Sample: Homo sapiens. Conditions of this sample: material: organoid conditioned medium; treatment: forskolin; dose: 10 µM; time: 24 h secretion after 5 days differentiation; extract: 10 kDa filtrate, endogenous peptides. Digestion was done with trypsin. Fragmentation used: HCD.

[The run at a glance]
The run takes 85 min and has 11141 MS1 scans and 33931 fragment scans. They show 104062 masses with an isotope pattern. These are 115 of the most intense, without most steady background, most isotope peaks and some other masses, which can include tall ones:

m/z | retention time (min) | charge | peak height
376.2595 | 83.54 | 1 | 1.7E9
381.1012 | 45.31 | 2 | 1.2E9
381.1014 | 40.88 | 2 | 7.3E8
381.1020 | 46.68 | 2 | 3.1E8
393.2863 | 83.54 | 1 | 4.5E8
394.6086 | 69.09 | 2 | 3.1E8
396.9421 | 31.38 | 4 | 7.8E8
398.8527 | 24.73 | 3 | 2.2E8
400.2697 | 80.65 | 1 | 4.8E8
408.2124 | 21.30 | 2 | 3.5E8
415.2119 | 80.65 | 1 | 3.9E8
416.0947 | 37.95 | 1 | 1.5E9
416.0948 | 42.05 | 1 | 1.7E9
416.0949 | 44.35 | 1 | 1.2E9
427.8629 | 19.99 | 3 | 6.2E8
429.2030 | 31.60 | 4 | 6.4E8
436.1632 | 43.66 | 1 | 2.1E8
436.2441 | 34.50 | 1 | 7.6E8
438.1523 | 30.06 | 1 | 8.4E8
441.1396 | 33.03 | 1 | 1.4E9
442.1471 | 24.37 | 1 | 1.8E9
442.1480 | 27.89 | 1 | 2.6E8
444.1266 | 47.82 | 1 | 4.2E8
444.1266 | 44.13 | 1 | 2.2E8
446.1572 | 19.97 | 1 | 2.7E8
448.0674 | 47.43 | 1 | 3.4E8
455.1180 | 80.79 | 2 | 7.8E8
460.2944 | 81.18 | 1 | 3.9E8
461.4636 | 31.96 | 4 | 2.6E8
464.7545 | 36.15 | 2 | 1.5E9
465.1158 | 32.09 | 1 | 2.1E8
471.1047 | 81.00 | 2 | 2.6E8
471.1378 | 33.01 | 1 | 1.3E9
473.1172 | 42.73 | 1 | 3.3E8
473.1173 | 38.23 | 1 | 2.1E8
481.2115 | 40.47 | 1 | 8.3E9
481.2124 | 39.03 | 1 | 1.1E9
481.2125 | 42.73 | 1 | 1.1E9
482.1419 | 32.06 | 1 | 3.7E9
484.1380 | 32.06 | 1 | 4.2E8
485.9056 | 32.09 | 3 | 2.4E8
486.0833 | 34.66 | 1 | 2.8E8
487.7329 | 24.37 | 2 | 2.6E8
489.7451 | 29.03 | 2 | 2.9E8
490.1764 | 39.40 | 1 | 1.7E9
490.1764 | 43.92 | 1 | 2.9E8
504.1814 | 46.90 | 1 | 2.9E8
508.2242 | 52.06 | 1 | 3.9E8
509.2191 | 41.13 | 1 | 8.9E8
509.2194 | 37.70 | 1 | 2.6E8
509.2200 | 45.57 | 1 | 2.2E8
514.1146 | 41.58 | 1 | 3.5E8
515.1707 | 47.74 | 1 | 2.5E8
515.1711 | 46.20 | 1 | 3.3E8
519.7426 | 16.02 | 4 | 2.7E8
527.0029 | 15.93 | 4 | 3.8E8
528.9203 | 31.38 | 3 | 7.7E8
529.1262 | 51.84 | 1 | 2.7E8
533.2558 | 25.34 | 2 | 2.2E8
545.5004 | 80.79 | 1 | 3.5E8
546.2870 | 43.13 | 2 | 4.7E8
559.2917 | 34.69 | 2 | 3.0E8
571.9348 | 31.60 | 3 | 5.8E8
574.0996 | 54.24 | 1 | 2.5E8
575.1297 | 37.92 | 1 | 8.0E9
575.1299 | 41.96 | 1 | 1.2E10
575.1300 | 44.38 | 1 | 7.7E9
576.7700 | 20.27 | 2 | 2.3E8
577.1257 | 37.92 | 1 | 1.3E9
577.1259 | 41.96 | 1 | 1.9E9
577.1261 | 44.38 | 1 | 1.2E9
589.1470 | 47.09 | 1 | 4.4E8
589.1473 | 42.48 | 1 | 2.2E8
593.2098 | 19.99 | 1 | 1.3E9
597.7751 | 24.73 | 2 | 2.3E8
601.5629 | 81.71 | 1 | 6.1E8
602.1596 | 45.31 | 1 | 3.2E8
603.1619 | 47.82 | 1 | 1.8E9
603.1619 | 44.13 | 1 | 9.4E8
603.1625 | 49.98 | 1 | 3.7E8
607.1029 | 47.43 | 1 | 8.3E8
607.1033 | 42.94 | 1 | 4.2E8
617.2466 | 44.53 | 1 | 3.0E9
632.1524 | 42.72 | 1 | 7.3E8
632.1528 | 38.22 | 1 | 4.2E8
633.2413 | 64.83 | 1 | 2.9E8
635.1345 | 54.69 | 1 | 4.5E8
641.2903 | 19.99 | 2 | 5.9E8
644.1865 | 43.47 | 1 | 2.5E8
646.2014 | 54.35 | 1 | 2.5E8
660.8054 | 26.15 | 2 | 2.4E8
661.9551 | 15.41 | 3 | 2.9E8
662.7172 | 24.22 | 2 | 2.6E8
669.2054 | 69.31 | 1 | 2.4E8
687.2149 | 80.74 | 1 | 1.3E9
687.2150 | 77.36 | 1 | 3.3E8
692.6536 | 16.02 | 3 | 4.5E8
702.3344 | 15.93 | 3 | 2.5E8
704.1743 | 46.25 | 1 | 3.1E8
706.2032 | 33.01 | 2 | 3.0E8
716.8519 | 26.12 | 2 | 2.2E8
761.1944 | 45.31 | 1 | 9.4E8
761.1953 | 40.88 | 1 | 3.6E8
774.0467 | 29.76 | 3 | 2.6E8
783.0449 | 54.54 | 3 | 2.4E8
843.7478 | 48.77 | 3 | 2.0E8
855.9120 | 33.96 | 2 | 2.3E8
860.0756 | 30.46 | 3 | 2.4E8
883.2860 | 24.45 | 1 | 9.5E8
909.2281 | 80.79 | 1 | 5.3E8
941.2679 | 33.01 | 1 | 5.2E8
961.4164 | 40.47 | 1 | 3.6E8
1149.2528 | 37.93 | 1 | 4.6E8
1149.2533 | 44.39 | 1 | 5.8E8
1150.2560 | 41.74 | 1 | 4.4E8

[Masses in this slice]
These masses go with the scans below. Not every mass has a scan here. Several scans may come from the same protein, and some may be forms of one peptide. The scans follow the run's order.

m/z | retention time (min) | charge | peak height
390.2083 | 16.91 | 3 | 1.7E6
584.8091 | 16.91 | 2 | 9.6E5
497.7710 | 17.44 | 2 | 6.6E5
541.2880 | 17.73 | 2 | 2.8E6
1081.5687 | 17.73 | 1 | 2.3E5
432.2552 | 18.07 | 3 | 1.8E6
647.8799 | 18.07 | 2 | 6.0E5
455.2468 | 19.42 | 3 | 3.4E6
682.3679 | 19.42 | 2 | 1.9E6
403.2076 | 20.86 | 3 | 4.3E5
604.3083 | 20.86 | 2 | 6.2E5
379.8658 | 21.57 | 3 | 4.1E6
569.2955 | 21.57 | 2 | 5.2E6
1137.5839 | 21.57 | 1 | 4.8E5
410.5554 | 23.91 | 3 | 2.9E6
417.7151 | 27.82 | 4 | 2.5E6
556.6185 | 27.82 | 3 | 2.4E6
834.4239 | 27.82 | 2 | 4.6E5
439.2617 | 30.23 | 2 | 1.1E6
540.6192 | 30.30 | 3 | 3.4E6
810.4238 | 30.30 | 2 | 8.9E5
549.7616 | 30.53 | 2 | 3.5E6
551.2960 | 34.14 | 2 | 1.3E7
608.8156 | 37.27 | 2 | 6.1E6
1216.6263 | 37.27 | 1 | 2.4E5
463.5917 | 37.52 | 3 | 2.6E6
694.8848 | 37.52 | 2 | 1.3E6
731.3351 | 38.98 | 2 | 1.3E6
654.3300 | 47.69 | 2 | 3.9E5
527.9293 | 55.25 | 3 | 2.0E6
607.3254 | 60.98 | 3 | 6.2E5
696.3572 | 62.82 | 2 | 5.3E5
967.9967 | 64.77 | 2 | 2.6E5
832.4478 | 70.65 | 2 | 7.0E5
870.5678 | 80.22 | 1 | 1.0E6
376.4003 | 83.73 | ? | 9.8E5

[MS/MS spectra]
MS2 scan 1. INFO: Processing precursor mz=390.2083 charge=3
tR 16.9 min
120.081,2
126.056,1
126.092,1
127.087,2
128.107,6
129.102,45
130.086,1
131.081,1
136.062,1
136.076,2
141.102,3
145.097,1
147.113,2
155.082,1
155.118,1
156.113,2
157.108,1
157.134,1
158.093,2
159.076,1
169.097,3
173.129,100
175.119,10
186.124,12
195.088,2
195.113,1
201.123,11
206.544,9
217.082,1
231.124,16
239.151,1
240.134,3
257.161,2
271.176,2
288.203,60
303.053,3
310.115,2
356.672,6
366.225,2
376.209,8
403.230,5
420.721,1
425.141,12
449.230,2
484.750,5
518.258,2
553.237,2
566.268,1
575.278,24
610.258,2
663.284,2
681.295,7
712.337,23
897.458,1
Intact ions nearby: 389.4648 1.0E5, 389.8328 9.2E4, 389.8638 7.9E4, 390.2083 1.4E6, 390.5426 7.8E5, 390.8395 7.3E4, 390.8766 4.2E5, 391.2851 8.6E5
Ion assignments: 175.119 = y1 +R, 288.203 = y2 +L, 403.230 = y3 +D, 518.258 = y4 +D, 575.278 = y5 +G, 712.337 = y6 +H, 356.672 = y6++, 420.721 = y7++ +K, 897.458 = y8 +G, 449.230 = y8++, 484.750 = y9++ +A, 201.123 = b2 +SL, 157.108 = y1-H2O, 158.093 = y1-NH3, 271.176 = y2-NH3, 173.129 = a2, 186.124 = int GK, 195.088 = int HG, 257.161 = int AGK, 310.115 = int HGD, 425.141 = int HGDD
Putative peptide: SLAGKHGDDLR (prob. 0.99)
Protein: Keratin, type II cytoskeletal 8 (KRT8, P05787) (or a close relative)

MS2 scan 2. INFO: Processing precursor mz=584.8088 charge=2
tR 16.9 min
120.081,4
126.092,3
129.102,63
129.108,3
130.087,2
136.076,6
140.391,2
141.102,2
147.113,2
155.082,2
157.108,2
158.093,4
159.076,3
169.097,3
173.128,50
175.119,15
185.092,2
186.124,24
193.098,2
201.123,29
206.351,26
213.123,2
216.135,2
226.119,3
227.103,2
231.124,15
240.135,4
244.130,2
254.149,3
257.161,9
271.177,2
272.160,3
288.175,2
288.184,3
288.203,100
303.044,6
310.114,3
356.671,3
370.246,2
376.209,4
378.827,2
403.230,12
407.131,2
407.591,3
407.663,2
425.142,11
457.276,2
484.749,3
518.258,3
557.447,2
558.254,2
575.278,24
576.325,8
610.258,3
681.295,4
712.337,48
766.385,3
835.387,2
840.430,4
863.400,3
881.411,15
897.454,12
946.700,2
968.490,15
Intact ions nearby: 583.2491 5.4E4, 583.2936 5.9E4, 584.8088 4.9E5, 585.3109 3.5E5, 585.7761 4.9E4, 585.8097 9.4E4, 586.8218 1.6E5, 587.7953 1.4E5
Same neutral mass as scan 1, at another charge and at about the same time. The peaks in common include that scan's y2, y3, y4, y5, y6, y6++, y8 and y9++.
Ion assignments: 175.119 = y1 +R, 288.203 = y2 +L, 403.230 = y3 +D, 518.258 = y4 +D, 575.278 = y5 +G, 712.337 = y6 +H, 356.671 = y6++, 840.430 = y7 +K, 897.454 = y8 +G, 968.490 = y9 +A, 484.749 = y9++, 201.123 = b2 +SL, 272.160 = b3 +A, 457.276 = b5 +GK, 766.385 = b8 +HGD, 881.411 = b9 +D, 157.108 = y1-H2O, 158.093 = y1-NH3, 271.177 = y2-NH3, 558.254 = y5-NH3, 254.149 = b3-H2O, 576.325 = b6-H2O, 863.400 = b9-H2O, 173.128 = a2, 186.124 = int GK, 257.161 = int AGK, 310.114 = int HGD, 370.246 = int LAGK, 425.142 = int HGDD
Putative peptide: SLAGKHGDDLR (prob. 0.99)
Protein: Keratin, type II cytoskeletal 8 (KRT8, P05787) (or a close relative)

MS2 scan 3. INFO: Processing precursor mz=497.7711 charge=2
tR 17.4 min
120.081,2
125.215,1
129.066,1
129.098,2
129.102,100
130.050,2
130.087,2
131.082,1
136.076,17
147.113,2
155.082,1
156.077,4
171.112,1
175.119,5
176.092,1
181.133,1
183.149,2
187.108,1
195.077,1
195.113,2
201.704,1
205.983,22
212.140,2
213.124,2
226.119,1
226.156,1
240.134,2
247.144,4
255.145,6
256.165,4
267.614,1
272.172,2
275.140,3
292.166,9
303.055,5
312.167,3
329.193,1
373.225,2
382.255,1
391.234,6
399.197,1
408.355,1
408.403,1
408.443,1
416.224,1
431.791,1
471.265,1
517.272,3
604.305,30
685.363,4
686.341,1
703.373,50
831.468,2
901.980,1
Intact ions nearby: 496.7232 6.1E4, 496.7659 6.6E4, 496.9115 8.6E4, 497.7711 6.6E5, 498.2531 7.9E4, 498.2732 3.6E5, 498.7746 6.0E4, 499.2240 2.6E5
Ion assignments: 175.119 = y1 +R, 272.172 = y2 +P, 329.193 = y3 +G, 416.224 = y4 +S, 517.272 = y5 +T, 604.305 = y6 +S, 703.373 = y7 +V, 831.468 = y8 +K, 292.166 = b2 +YK, 391.234 = b3 +V, 255.145 = y2-NH3, 312.167 = y3-NH3, 399.197 = y4-NH3, 685.363 = y7-H2O, 686.341 = y7-NH3, 275.140 = b2-NH3, 373.225 = b3-H2O, 155.082 = int GP, 187.108 = int VS, 136.076 = immonium Y
Putative peptide: YKVSTSGPR (prob. 0.99)
Protein: Keratin, type II cytoskeletal 8 (KRT8, P05787) (or a close relative)

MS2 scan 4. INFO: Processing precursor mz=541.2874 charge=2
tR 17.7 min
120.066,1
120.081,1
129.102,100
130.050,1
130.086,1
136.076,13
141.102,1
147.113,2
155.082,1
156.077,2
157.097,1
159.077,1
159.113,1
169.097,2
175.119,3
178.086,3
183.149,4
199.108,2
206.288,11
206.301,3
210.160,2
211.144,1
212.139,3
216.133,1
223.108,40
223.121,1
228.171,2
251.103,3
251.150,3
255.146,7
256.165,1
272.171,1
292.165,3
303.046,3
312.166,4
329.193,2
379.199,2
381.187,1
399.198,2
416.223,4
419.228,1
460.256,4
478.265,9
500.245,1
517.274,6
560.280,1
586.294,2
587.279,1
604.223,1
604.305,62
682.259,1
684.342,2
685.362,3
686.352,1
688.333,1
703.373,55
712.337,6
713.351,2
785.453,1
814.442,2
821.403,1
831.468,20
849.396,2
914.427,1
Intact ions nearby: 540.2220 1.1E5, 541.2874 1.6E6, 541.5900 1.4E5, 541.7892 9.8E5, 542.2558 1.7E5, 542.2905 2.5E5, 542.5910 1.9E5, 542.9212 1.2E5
Compared with scan 3, this peptide measures about 87.03 Da heavier. Shared peaks include scan 3's y1, y2, y3, y4, y5, y6, y7 and y8. Moved by the same mass: scan 3's b2 to 379.199 (b3 here), b3 to 478.265 (b4 here).
Ion assignments: 175.119 = y1 +R, 272.171 = y2 +P, 329.193 = y3 +G, 416.223 = y4 +S, 517.274 = y5 +T, 604.305 = y6 +S, 703.373 = y7 +V, 831.468 = y8 +K, 251.103 = b2 +SY, 379.199 = b3 +K, 478.265 = b4 +V, 255.146 = y2-NH3, 312.166 = y3-NH3, 399.198 = y4-NH3, 500.245 = y5-NH3, 586.294 = y6-H2O, 587.279 = y6-NH3, 685.362 = y7-H2O, 686.352 = y7-NH3, 814.442 = y8-NH3, 460.256 = b4-H2O, 223.108 = a2, 155.082 = int GP, 228.171 = int KV, 292.165 = int YK, 136.076 = immonium Y
Putative peptide: SYKVSTSGPR (prob. 0.99)
Protein: Keratin, type II cytoskeletal 8 (KRT8, P05787) (or a close relative)

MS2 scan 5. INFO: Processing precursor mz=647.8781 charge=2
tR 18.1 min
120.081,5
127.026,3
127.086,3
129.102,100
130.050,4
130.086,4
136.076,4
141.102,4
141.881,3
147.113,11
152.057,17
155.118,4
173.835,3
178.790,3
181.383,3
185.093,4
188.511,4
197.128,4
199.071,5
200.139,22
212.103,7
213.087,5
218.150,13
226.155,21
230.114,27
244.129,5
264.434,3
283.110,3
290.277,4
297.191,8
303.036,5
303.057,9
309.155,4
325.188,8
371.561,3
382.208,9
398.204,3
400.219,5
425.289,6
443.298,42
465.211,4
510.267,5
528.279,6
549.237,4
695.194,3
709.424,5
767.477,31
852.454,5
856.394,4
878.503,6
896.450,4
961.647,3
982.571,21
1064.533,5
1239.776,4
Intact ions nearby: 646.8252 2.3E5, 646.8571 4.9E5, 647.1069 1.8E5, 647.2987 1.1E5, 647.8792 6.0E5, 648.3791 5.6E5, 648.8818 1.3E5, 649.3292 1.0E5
Ion assignments: 147.113 = y1 +K, 218.150 = y2 +A, 443.298 = y4 +PK, 767.477 = y7 +PNI, 982.571 = y9 +SQ, 185.093 = b2 +[Acetyl]-AA, 400.219 = b4 +KS, 528.279 = b5 +Q, 852.454 = b8 +PNI, 129.102 = y1-H2O, 130.086 = y1-NH3, 200.139 = y2-H2O, 425.289 = y4-H2O, 878.503 = y8-NH3, 382.208 = b4-H2O, 510.267 = b5-H2O, 297.191 = int PKA, 325.188 = int PNI
Putative peptide: [Acetyl]-AAKSQPNIPKAK (prob. 0.99)
Protein: 7-dehydrocholesterol reductase (DHCR7, Q9UBM7)

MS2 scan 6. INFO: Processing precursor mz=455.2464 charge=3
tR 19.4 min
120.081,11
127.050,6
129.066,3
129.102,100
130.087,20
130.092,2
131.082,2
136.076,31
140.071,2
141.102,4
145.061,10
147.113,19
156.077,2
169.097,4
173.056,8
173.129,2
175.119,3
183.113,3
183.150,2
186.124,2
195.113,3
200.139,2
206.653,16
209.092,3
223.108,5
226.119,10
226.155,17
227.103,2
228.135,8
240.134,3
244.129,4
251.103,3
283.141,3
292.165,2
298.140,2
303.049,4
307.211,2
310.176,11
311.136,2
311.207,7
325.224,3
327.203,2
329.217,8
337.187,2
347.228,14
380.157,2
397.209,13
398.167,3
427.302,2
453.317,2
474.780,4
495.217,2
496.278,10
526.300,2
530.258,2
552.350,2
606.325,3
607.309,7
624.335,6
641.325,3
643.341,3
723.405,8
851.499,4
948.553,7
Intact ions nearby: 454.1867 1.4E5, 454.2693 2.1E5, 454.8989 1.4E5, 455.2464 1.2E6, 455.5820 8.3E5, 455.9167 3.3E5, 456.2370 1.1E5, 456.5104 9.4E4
Ion assignments: 147.113 = y1 +K, 310.176 = y2 +Y, 397.209 = y3 +S, 496.278 = y4 +V, 624.335 = y5 +Q, 723.405 = y6 +V, 851.499 = y7 +K, 948.553 = y8 +P, 474.780 = y8++, 173.056 = b2 +DG, 641.325 = b6, 129.102 = y1-H2O, 130.087 = y1-NH3, 292.165 = y2-H2O, 606.325 = y5-H2O, 607.309 = y5-NH3, 398.167 = b4-H2O, 495.217 = b5-H2O, 145.061 = a2, 325.224 = int PKV, 327.203 = int VQV, 453.317 = int KPKV, 552.350 = int PKVQV, 136.076 = immonium Y
Putative peptide: DGDKPKVQVSYK (prob. 0.99)
Protein: Heat shock 70 kDa protein 1A (HSPA1A, P0DMV8)

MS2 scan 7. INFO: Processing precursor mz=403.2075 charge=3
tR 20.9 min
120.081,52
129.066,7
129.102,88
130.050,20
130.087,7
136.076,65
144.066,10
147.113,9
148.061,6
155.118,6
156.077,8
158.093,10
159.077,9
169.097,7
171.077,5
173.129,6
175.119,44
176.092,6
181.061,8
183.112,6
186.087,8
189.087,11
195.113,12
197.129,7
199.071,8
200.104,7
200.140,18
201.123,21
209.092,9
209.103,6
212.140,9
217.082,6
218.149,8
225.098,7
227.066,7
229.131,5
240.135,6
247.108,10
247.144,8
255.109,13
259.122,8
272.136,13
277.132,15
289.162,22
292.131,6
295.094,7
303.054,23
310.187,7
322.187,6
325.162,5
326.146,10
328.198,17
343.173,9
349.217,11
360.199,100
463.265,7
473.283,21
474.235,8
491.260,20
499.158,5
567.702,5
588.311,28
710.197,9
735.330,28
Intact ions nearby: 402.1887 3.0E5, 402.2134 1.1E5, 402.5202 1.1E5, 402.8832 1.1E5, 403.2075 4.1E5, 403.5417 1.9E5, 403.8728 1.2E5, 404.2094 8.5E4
Ion assignments: 175.119 = y1 +R, 289.162 = y2 +N, 360.199 = y3 +A, 473.283 = y4 +I, 588.311 = y5 +D, 200.140 = b2 +KA, 328.198 = b3 +Q, 491.260 = b4 +Y, 735.330 = b6 +ED, 158.093 = y1-NH3, 272.136 = y2-NH3, 343.173 = y3-NH3, 183.112 = b2-NH3, 310.187 = b3-H2O, 474.235 = b4-NH3, 463.265 = a4, 186.087 = int AN, 200.104 = int AQ, 292.131 = int QY, 136.076 = immonium Y
Putative peptide: KAQYEDIANR (prob. 0.99)
Protein: Keratin, type II cytoskeletal 8 (KRT8, P05787) (or a close relative)

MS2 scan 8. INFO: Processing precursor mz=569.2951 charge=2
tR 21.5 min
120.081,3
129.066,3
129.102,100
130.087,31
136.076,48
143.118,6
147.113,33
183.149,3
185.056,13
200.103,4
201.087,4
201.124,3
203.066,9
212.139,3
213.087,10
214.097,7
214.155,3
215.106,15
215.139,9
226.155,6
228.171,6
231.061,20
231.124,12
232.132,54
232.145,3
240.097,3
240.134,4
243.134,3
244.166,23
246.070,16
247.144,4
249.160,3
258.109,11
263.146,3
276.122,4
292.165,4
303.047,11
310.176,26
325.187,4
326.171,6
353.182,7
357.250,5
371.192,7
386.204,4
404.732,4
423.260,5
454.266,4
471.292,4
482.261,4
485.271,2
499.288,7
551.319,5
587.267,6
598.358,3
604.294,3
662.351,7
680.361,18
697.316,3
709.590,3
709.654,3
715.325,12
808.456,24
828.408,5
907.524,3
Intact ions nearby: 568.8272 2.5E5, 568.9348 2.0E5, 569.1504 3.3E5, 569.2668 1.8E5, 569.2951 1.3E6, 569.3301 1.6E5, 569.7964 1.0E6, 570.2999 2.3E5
Ion assignments: 147.113 = y1 +K, 310.176 = y2 +Y, 423.260 = y3 +I, 551.319 = y4 +Q, 680.361 = y5 +E, 808.456 = y6 +K, 404.732 = y6++, 907.524 = y7 +V, 454.266 = y7++, 231.061 = b2 +DD, 587.267 = b5 +VKE, 715.325 = b6 +Q, 828.408 = b7 +I, 129.102 = y1-H2O, 130.087 = y1-NH3, 292.165 = y2-H2O, 662.351 = y5-H2O, 697.316 = b6-H2O, 203.066 = a2, 353.182 = int EQI-H2O, 371.192 = int EQI, 386.204 = int KEQ, 485.271 = int VKEQ, 499.288 = int KEQI, 136.076 = immonium Y
Putative peptide: DDVKEQIYK (prob. 0.99)
Protein: Small ribosomal subunit protein uS15 (RPS13, P62277)

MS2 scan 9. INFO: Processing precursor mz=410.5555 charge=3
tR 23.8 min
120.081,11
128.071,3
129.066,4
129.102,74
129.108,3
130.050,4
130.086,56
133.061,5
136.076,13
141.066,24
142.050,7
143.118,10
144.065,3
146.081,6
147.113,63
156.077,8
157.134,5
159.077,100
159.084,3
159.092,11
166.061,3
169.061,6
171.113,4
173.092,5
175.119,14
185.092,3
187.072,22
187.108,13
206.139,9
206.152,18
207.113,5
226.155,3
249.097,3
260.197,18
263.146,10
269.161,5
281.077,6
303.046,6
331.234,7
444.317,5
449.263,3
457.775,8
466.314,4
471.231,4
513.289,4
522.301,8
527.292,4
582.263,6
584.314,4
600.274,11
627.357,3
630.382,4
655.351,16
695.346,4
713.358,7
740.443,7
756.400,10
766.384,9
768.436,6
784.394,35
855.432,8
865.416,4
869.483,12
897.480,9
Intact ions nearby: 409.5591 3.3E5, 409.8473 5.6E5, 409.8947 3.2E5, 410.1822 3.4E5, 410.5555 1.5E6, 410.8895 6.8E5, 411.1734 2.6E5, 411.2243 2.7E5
Ion assignments: 147.113 = y1 +K, 260.197 = y2 +I, 331.234 = y3 +A, 444.317 = y4 +L, 630.382 = y6 +GE, 457.775 = y8++ +QR, 522.301 = y9++ +E, 187.072 = b2 +DA, 600.274 = b5 +EQR, 129.102 = y1-H2O, 130.086 = y1-NH3, 449.263 = y8-NH3++, 513.289 = y9-H2O++, 169.061 = b2-H2O, 582.263 = b5-H2O, 159.077 = a2, 471.231 = int EQRG
Putative peptide: DAEQRGELAIK (prob. 0.50); alternatively DAEQRGELALK (prob. 0.50)
The sequence fits with Ile and with Leu.
Protein: Keratin, type II cytoskeletal 8 (KRT8, P05787) (or a close relative)

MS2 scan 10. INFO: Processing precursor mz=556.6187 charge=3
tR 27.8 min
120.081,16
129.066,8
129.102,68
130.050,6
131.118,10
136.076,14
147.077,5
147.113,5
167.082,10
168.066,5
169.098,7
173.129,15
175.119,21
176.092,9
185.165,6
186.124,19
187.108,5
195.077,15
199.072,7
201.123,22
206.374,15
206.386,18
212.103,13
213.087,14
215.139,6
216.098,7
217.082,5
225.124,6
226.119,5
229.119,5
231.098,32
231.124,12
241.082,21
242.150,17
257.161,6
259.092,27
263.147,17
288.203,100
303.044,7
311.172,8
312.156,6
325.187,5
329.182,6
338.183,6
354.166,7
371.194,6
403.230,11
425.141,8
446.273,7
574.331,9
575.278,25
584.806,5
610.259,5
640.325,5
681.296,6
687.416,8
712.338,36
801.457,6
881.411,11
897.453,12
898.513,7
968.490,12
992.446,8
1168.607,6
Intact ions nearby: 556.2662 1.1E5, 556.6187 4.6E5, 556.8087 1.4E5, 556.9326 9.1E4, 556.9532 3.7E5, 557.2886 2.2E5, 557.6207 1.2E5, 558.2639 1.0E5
Compared with scan 1, this peptide measures about 499.23 Da heavier. Recurring here: that scan's y1, y2, y3, y5, y6 and y8.
Ion assignments: 175.119 = y1 +R, 288.203 = y2 +L, 403.230 = y3 +D, 575.278 = y5 +GD, 712.338 = y6 +H, 897.453 = y8 +GK, 968.490 = y9 +A, 1168.607 = y11 +SL, 584.806 = y11++, 259.092 = b2 +EE, 640.325 = y12-NH3++, 241.082 = b2-H2O, 354.166 = b3-H2O, 231.098 = a2, 242.150 = int LAG, 257.161 = int AGK, 311.172 = int LQS-H2O, 329.182 = int LQS, 371.194 = int ELQ, 425.141 = int HGDD
Putative peptide: EELQSLAGKHGDDLR (prob. 0.99)
Protein: Keratin, type II cytoskeletal 8 (KRT8, P05787) (or a close relative)

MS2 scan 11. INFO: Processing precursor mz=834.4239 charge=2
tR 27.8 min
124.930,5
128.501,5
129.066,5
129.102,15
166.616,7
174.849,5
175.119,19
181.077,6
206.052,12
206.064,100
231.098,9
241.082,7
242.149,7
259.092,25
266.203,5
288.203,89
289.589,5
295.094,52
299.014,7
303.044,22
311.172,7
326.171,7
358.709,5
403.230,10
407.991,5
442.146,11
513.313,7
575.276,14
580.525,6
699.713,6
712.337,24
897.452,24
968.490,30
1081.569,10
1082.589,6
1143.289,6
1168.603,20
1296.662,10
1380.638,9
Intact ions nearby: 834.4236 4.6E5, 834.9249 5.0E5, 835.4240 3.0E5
Same neutral mass as scan 10, in a different charge state and at about the same time. Shared peaks include scan 10's y1, y2, y3, y5, y6, y8, y9 and y11.
Ion assignments: 175.119 = y1 +R, 288.203 = y2 +L, 403.230 = y3 +D, 575.276 = y5 +GD, 712.337 = y6 +H, 897.452 = y8 +GK, 968.490 = y9 +A, 1081.569 = y10 +L, 1168.603 = y11 +S, 1296.662 = y12 +Q, 259.092 = b2 +EE, 1380.638 = b13, 241.082 = b2-H2O, 231.098 = a2, 129.066 = int AG, 242.149 = int LQ
Putative peptide: EELQSLAGKHGDDLR (prob. 0.99)
Protein: Keratin, type II cytoskeletal 8 (KRT8, P05787) (or a close relative)

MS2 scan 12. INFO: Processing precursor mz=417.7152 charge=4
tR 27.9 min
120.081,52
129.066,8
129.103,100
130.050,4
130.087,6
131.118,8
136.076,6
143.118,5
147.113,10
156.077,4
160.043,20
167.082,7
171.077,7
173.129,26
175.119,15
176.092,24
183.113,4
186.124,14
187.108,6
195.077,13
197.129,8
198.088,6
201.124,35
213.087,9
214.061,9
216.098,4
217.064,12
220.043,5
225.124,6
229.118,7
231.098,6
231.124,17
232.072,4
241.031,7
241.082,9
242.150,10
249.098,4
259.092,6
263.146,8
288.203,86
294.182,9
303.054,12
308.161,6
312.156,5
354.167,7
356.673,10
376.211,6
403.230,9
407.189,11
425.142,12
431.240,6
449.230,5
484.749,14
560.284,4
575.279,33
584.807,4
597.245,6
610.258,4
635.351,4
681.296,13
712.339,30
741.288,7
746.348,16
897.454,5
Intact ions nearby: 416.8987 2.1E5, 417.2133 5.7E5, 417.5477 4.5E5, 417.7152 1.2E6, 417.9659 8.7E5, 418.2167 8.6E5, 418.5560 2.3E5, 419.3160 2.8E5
Same neutral mass as scan 11, at another charge and at about the same time. Recurring here: scan 11's b2, y1, y2, y3, y5, y6 and y8.
Ion assignments: 175.119 = y1 +R, 288.203 = y2 +L, 403.230 = y3 +D, 575.279 = y5 +GD, 712.339 = y6 +H, 356.673 = y6++, 897.454 = y8 +GK, 449.230 = y8++, 484.749 = y9++ +A, 584.807 = y11++ +SL, 259.092 = b2 +EE, 241.082 = b2-H2O, 354.167 = b3-H2O, 231.098 = a2, 242.150 = int LAG, 425.142 = int HGDD
Putative peptide: EELQSLAGKHGDDLR (prob. 0.99)
Protein: Keratin, type II cytoskeletal 8 (KRT8, P05787) (or a close relative)

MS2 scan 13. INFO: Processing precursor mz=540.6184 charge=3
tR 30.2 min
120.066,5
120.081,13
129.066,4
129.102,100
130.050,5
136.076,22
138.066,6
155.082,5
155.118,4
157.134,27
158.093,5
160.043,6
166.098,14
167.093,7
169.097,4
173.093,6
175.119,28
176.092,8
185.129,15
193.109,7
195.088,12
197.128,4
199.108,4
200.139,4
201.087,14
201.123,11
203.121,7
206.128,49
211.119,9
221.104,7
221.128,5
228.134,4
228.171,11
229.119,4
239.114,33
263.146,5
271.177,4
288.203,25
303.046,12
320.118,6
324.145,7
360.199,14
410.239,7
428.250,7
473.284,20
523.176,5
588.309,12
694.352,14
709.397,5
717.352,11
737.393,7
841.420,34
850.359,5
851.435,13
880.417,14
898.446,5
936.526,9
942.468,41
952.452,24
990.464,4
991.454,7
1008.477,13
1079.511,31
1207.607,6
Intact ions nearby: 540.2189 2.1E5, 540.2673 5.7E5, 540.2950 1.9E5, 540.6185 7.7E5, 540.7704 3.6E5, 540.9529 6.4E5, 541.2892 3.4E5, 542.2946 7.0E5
Compared with scan 7, this peptide measures about 412.23 Da heavier. The peaks in common include scan 7's y1, y3, y4 and y5.
Ion assignments: 175.119 = y1 +R, 360.199 = y3 +AN, 473.284 = y4 +I, 588.309 = y5 +D, 717.352 = y6 +E, 880.417 = y7 +Y, 1008.477 = y8 +Q, 1079.511 = y9 +A, 1207.607 = y10 +K, 185.129 = b2 +IA, 158.093 = y1-NH3, 990.464 = y8-H2O, 991.454 = y8-NH3, 157.134 = a2, 428.250 = int AEVK, 136.076 = immonium Y
Putative peptide: IAEVKAQYEDIANR (prob. 0.99)
Protein: Keratin, type II cytoskeletal 8 (KRT8, P05787) (or a close relative)

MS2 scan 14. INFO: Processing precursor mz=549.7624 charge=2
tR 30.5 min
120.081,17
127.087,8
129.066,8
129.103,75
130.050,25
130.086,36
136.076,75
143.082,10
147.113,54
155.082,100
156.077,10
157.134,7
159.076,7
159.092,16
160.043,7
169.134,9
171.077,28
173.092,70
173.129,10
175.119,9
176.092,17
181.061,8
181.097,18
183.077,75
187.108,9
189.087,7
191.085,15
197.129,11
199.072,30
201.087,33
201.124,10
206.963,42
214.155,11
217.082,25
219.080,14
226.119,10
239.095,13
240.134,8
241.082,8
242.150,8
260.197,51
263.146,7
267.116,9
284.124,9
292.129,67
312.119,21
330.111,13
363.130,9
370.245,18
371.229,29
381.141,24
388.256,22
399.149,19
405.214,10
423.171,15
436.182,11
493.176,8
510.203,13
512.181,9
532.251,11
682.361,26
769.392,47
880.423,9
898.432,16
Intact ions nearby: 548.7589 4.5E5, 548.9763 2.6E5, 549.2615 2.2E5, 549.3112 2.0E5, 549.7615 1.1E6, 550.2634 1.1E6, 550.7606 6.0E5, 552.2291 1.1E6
Ion assignments: 147.113 = y1 +K, 260.197 = y2 +I, 388.256 = y3 +Q, 682.361 = y5 +MY, 769.392 = y6 +S, 898.432 = y7 +E, 201.087 = b2 +EA, 129.103 = y1-H2O, 130.086 = y1-NH3, 370.245 = y3-H2O, 371.229 = y3-NH3, 880.423 = y7-H2O, 183.077 = b2-H2O, 312.119 = b3-H2O, 399.149 = b4-H2O, 173.092 = a2, 189.087 = int ES-CO, 191.085 = int SM-CO, 199.072 = int ES-H2O, 214.155 = int QI-CO, 217.082 = int ES, 219.080 = int SM, 242.150 = int QI, 292.129 = int YQ, 405.214 = int YQI, 423.171 = int MYQ, 510.203 = int SMYQ, 136.076 = immonium Y
Putative peptide: EAESMYQIK (prob. 0.99)
Protein: Keratin, type II cytoskeletal 8 (KRT8, P05787) (or a close relative)

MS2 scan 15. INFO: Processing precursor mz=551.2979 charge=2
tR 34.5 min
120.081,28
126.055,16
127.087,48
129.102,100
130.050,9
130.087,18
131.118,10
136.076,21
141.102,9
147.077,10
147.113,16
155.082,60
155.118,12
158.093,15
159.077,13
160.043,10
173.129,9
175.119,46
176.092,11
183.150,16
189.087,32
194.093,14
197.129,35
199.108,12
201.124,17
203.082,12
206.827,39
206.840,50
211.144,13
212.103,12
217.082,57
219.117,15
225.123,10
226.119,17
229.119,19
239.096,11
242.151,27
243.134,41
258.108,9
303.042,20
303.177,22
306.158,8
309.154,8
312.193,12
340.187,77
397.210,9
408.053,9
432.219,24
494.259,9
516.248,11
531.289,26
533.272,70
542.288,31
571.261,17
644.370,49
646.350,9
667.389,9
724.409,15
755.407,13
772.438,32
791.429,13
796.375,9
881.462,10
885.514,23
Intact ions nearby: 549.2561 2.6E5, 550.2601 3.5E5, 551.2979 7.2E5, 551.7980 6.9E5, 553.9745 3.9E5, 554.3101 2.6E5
Ion assignments: 175.119 = y1 +R, 303.177 = y2 +Q, 432.219 = y3 +E, 531.289 = y4 +V, 644.370 = y5 +L, 772.438 = y6 +Q, 885.514 = y7 +L, 217.082 = b2 +SE, 158.093 = y1-NH3, 755.407 = y6-NH3, 189.087 = a2, 542.288 = precursor-H2O++
Putative peptide: SELQLVEQR (prob. 0.99)
Protein: Adenine phosphoribosyltransferase (APRT, P07741)

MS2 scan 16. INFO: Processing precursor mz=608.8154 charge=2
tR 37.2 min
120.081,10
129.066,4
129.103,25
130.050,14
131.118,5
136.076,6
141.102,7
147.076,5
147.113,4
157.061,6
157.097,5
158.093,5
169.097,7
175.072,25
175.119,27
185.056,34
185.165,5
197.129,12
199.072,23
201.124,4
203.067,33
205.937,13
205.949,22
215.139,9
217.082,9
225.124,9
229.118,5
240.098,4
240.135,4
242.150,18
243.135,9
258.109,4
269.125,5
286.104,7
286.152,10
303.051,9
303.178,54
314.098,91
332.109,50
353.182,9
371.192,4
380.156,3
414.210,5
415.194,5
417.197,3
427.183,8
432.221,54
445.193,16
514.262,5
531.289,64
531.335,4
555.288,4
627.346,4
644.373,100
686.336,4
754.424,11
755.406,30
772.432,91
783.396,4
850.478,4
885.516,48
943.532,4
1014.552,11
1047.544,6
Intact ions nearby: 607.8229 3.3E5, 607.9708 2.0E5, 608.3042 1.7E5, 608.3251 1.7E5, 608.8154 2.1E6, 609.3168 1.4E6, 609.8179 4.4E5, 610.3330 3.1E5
Compared with scan 15, the neutral mass is about 115.03 Da heavier. Recurring here: that scan's y1, y2, y3, y4, y5, y6 and y7. Moved by the same mass: scan 15's b2 to 332.109 (b3 here).
Ion assignments: 175.119 = y1 +R, 303.178 = y2 +Q, 432.221 = y3 +E, 531.289 = y4 +V, 644.373 = y5 +L, 772.432 = y6 +Q, 885.516 = y7 +L, 1014.552 = y8 +E, 203.067 = b2 +DS, 332.109 = b3 +E, 445.193 = b4 +L, 686.336 = b6 +QL, 158.093 = y1-NH3, 286.152 = y2-NH3, 414.210 = y3-H2O, 415.194 = y3-NH3, 514.262 = y4-NH3, 627.346 = y5-NH3, 754.424 = y6-H2O, 755.406 = y6-NH3, 185.056 = b2-H2O, 314.098 = b3-H2O, 427.183 = b4-H2O, 175.072 = a2, 417.197 = a4, 199.072 = int SE-H2O, 201.124 = int VE-CO, 215.139 = int EL-CO, 217.082 = int SE, 225.124 = int EL-H2O, 229.118 = int VE, 240.098 = int EQ-H2O, 242.150 = int LQ, 243.135 = int EL, 258.109 = int EQ, 353.182 = int ELQ-H2O, 371.192 = int ELQ
Putative peptide: DSELQLVEQR (prob. 0.99)
Protein: Adenine phosphoribosyltransferase (APRT, P07741)

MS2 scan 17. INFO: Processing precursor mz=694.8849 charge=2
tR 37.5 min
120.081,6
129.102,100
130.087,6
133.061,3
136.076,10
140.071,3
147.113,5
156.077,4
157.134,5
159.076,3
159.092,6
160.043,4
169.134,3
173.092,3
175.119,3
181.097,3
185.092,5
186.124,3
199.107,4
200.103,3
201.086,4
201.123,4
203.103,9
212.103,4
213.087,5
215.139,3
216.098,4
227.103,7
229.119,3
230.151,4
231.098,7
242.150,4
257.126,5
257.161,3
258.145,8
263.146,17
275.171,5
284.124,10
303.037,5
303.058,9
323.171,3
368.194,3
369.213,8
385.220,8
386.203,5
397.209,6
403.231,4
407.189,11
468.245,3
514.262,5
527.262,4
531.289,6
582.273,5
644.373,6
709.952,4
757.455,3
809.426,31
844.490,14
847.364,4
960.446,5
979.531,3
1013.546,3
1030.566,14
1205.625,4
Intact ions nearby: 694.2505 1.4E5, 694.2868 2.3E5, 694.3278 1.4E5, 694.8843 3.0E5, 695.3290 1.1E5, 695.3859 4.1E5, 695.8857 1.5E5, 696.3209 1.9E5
Ion assignments: 147.113 = y1 +K, 275.171 = y2 +Q, 403.231 = y3 +Q, 531.289 = y4 +Q, 644.373 = y5 +L, 757.455 = y6 +L, 844.490 = y7 +S, 1030.566 = y8 +W, 231.098 = b2 +ET, 129.102 = y1-H2O, 130.087 = y1-NH3, 257.161 = y2-H2O, 258.145 = y2-NH3, 385.220 = y3-H2O, 386.203 = y3-NH3, 514.262 = y4-NH3, 1013.546 = y8-NH3, 213.087 = b2-H2O, 527.262 = b4-H2O, 203.103 = a2, 159.092 = immonium W
Putative peptide: ETKWSLLQQQK (prob. 0.99)
Protein: Keratin, type II cytoskeletal 8 (KRT8, P05787) (or a close relative)

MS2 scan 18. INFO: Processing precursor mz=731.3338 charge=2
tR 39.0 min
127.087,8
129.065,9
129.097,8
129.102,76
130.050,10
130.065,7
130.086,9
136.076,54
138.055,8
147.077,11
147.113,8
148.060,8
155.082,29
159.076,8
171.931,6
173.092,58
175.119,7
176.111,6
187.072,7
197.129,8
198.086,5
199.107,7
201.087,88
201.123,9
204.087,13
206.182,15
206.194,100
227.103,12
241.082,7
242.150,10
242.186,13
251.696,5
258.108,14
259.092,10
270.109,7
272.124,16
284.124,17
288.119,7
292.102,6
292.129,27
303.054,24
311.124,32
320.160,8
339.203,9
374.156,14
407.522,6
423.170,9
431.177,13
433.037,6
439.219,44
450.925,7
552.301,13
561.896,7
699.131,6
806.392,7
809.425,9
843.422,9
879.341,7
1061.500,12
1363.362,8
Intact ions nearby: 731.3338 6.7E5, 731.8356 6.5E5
Ion assignments: 148.060 = y1 +E, 311.124 = y2 +Y, 439.219 = y3 +K, 552.301 = y4 +I, 843.422 = y6 +YQ, 1061.500 = y8 +SM, 201.087 = b2 +AE, 272.124 = b3 +A, 130.050 = y1-H2O, 173.092 = a2, 270.109 = int AES-H2O, 288.119 = int AES, 423.170 = int MYQ, 136.076 = immonium Y
Putative peptide: AEAESMYQIKYE (prob. 0.99)
Protein: Keratin, type II cytoskeletal 8 (KRT8, P05787) (or a close relative)

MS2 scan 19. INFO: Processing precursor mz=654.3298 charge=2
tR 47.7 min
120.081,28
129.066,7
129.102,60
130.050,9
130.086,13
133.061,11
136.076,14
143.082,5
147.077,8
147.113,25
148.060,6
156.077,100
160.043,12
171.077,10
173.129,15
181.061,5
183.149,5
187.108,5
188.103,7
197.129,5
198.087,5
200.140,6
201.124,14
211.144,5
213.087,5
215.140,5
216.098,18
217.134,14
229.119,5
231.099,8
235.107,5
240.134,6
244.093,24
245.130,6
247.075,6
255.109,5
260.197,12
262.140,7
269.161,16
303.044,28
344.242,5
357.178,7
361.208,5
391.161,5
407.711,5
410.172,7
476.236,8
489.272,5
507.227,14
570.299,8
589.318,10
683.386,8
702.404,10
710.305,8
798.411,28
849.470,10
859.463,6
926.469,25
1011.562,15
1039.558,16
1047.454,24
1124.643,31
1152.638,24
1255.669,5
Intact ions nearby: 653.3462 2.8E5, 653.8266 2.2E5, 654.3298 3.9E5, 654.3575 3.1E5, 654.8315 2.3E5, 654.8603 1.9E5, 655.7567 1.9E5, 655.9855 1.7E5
Ion assignments: 147.113 = y1 +K, 262.140 = y2 +D, 361.208 = y3 +V, 476.236 = y4 +D, 589.318 = y5 +I, 702.404 = y6 +L, 849.470 = y7 +F, 216.098 = b2 +NT, 129.102 = y1-H2O, 130.086 = y1-NH3, 198.087 = b2-H2O, 188.103 = a2, 120.081 = immonium F
Putative peptide: NTNEFLIDVDK (prob. 0.99)
Protein: Tissue factor (F3, P13726)

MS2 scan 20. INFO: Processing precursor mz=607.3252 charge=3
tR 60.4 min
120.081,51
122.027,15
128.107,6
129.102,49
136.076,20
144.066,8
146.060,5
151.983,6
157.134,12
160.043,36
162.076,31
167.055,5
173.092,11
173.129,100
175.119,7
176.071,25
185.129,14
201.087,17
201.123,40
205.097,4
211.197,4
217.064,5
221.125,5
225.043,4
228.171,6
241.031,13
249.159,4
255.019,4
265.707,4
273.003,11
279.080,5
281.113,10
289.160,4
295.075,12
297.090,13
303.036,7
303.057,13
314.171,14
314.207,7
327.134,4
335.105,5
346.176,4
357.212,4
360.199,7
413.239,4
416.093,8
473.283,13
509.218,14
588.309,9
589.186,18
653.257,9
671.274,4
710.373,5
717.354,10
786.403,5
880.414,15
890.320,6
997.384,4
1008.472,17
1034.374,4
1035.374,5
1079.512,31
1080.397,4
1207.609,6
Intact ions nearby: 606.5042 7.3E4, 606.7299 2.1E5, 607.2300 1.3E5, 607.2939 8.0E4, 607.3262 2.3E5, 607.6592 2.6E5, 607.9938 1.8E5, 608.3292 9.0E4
Against scan 13, the neutral mass is about 200.12 Da heavier. Recurring here: scan 13's y3, y4, y5, y6, y7, y8, y9 and y10.
Ion assignments: 175.119 = y1 +R, 289.160 = y2 +N, 360.199 = y3 +A, 473.283 = y4 +I, 588.309 = y5 +D, 717.354 = y6 +E, 880.414 = y7 +Y, 1008.472 = y8 +Q, 1079.512 = y9 +A, 1207.609 = y10 +K, 201.123 = b2 +SI, 314.207 = b3 +I, 173.129 = a2, 314.171 = int IAE, 357.212 = int EVK, 413.239 = int IAEV, 136.076 = immonium Y
Putative peptide: SIIAEVKAQYEDIANR (prob. 0.99)
Protein: Keratin, type II cytoskeletal 8 (KRT8, P05787) (or a close relative)

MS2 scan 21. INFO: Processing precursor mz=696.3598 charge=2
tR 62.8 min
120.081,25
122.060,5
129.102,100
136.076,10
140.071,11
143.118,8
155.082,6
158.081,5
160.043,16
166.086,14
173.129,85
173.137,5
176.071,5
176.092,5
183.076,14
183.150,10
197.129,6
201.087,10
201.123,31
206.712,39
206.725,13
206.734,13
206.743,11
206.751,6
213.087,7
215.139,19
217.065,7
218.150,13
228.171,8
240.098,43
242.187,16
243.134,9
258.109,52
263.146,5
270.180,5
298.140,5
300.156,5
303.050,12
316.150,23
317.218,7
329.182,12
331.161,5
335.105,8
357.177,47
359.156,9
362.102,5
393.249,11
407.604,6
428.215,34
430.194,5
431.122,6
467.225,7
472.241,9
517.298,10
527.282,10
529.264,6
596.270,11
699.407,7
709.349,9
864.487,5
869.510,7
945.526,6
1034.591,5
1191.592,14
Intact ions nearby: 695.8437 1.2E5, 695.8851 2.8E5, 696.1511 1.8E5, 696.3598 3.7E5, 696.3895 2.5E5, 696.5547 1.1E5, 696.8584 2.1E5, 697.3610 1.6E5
Ion assignments: 218.150 = y2 +KA, 317.218 = y3 +V, 517.298 = y5 +AE, 945.526 = y9, 1191.592 = y11 +DM, 201.123 = b2 +SL, 316.150 = b3 +D, 298.140 = b3-H2O, 173.129 = a2, 300.156 = int AEV, 362.102 = int DMD
Putative peptide: SLDMDSIIAEVKA (prob. 0.85); alternatively something else (prob. 0.15)
Protein: Keratin, type II cytoskeletal 8 (KRT8, P05787) (or a close relative)

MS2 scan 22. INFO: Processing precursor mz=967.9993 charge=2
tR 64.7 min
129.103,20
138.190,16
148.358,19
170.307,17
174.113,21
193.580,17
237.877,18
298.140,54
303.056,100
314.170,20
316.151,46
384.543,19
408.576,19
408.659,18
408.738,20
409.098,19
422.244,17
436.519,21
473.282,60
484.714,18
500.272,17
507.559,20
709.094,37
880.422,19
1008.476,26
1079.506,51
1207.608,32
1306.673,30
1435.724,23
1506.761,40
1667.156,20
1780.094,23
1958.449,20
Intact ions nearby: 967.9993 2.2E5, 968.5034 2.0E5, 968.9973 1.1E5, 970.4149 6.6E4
Relative to scan 20, the neutral mass is about 115.03 Da heavier. The peaks in common include scan 20's y4, y7, y8, y9 and y10. Moved by the same mass: scan 20's b2 to 316.151 (b3 here).
Ion assignments: 473.282 = y4, 880.422 = y7 +YED, 1008.476 = y8 +Q, 1079.506 = y9 +A, 1207.608 = y10 +K, 1306.673 = y11 +V, 1435.724 = y12 +E, 1506.761 = y13 +A, 316.151 = b3 +DSI, 500.272 = b5 +IA, 298.140 = b3-H2O, 314.170 = int IAE
Putative peptide: DSIIAEVKAQYEDIANR (prob. 0.99)
Protein: Keratin, type II cytoskeletal 8 (KRT8, P05787) (or a close relative)

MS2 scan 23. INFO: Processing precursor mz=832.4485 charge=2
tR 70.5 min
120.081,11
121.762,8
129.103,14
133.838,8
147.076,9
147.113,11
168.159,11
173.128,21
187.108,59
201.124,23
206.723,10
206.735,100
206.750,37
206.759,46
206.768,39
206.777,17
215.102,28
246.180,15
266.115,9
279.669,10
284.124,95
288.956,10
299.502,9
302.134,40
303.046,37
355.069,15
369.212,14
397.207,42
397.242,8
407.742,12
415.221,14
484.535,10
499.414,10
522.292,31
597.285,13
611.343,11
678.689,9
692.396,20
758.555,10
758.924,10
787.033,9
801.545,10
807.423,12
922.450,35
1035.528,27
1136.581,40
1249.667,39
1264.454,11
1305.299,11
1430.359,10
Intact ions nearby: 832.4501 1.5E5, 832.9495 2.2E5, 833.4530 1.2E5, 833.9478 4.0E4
Ion assignments: 147.113 = y1 +K, 246.180 = y2 +V, 522.292 = y4 +FE, 692.396 = y6 +GI, 807.423 = y7 +D, 922.450 = y8 +D, 1035.528 = y9 +I, 1136.581 = y10 +T, 1249.667 = y11 +L, 215.102 = b2 +DV, 302.134 = b3 +S, 415.221 = b4 +I, 129.103 = y1-H2O, 284.124 = b3-H2O, 397.207 = b4-H2O, 611.343 = b6-H2O, 187.108 = a2, 173.128 = int SI-CO, 201.124 = int SI, 120.081 = immonium F
Putative peptide: DVSILTIDDGIFEVK (prob. 0.99)
Protein: Heat shock 70 kDa protein 1A (HSPA1A, P0DMV8) (or a close relative)

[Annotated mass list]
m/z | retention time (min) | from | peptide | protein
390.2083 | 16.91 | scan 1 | SLAGKHGDDLR | KRT8 (or a close relative)
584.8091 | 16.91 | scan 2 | SLAGKHGDDLR | KRT8 (or a close relative)
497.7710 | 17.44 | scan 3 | YKVSTSGPR | KRT8 (or a close relative)
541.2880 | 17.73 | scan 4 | SYKVSTSGPR | KRT8 (or a close relative)
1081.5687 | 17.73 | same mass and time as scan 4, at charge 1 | SYKVSTSGPR | KRT8 (or a close relative)
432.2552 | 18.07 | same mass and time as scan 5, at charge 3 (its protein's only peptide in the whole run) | [Acetyl]-AAKSQPNIPKAK | DHCR7 (rests on one peptide)
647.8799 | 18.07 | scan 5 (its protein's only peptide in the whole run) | [Acetyl]-AAKSQPNIPKAK | DHCR7 (rests on one peptide)
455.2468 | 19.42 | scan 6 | DGDKPKVQVSYK | HSPA1A
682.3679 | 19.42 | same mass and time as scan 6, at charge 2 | DGDKPKVQVSYK | HSPA1A
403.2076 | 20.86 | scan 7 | KAQYEDIANR | KRT8 (or a close relative)
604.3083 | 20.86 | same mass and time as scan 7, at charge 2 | KAQYEDIANR | KRT8 (or a close relative)
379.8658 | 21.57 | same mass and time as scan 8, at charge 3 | DDVKEQIYK | RPS13
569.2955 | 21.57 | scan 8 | DDVKEQIYK | RPS13
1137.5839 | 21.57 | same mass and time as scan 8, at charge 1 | DDVKEQIYK | RPS13
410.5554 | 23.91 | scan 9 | DAEQRGELAIK (I or L uncertain) | KRT8 (or a close relative)
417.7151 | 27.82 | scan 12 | EELQSLAGKHGDDLR | KRT8 (or a close relative)
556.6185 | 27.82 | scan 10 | EELQSLAGKHGDDLR | KRT8 (or a close relative)
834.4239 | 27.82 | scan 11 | EELQSLAGKHGDDLR | KRT8 (or a close relative)
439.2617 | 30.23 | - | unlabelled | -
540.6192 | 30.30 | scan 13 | IAEVKAQYEDIANR | KRT8 (or a close relative)
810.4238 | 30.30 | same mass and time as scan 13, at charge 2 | IAEVKAQYEDIANR | KRT8 (or a close relative)
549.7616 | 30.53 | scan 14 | EAESMYQIK | KRT8 (or a close relative)
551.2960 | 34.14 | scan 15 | SELQLVEQR | APRT
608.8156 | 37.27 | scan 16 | DSELQLVEQR | APRT
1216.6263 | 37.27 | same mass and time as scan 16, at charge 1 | DSELQLVEQR | APRT
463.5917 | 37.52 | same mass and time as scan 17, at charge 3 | ETKWSLLQQQK | KRT8 (or a close relative)
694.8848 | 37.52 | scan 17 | ETKWSLLQQQK | KRT8 (or a close relative)
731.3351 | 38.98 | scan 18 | AEAESMYQIKYE | KRT8 (or a close relative)
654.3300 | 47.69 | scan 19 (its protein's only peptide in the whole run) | NTNEFLIDVDK | F3 (rests on one peptide)
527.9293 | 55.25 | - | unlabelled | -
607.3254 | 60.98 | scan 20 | SIIAEVKAQYEDIANR | KRT8 (or a close relative)
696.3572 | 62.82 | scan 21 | SLDMDSIIAEVKA | KRT8 (or a close relative)
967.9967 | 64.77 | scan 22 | DSIIAEVKAQYEDIANR | KRT8 (or a close relative)
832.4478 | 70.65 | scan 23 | DVSILTIDDGIFEVK | HSPA1A (or a close relative)
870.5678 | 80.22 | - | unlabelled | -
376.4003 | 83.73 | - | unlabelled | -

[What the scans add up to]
- Scans 1, 2, 3, 4, 7, 9, 10, 11, 12, 13, 14, 17, 18, 20, 21 and 22: 13 peptides of Keratin, type II cytoskeletal 8 (KRT8, P05787). These scans cover residues 9-18, 120-130, 253-273, 276-301 and 337-347 of its 483 residues. 5 of the peptides could also come from a close relative.
- Scans 6 and 23: 2 peptides of Heat shock 70 kDa protein 1A (HSPA1A, P0DMV8). These scans cover residues 97-108 and 206-220 of its 641 residues. 1 of the peptides could also come from a close relative.
- Scans 15 and 16: 2 peptides of Adenine phosphoribosyltransferase (APRT, P07741). These scans cover residues 3-12 of its 180 residues.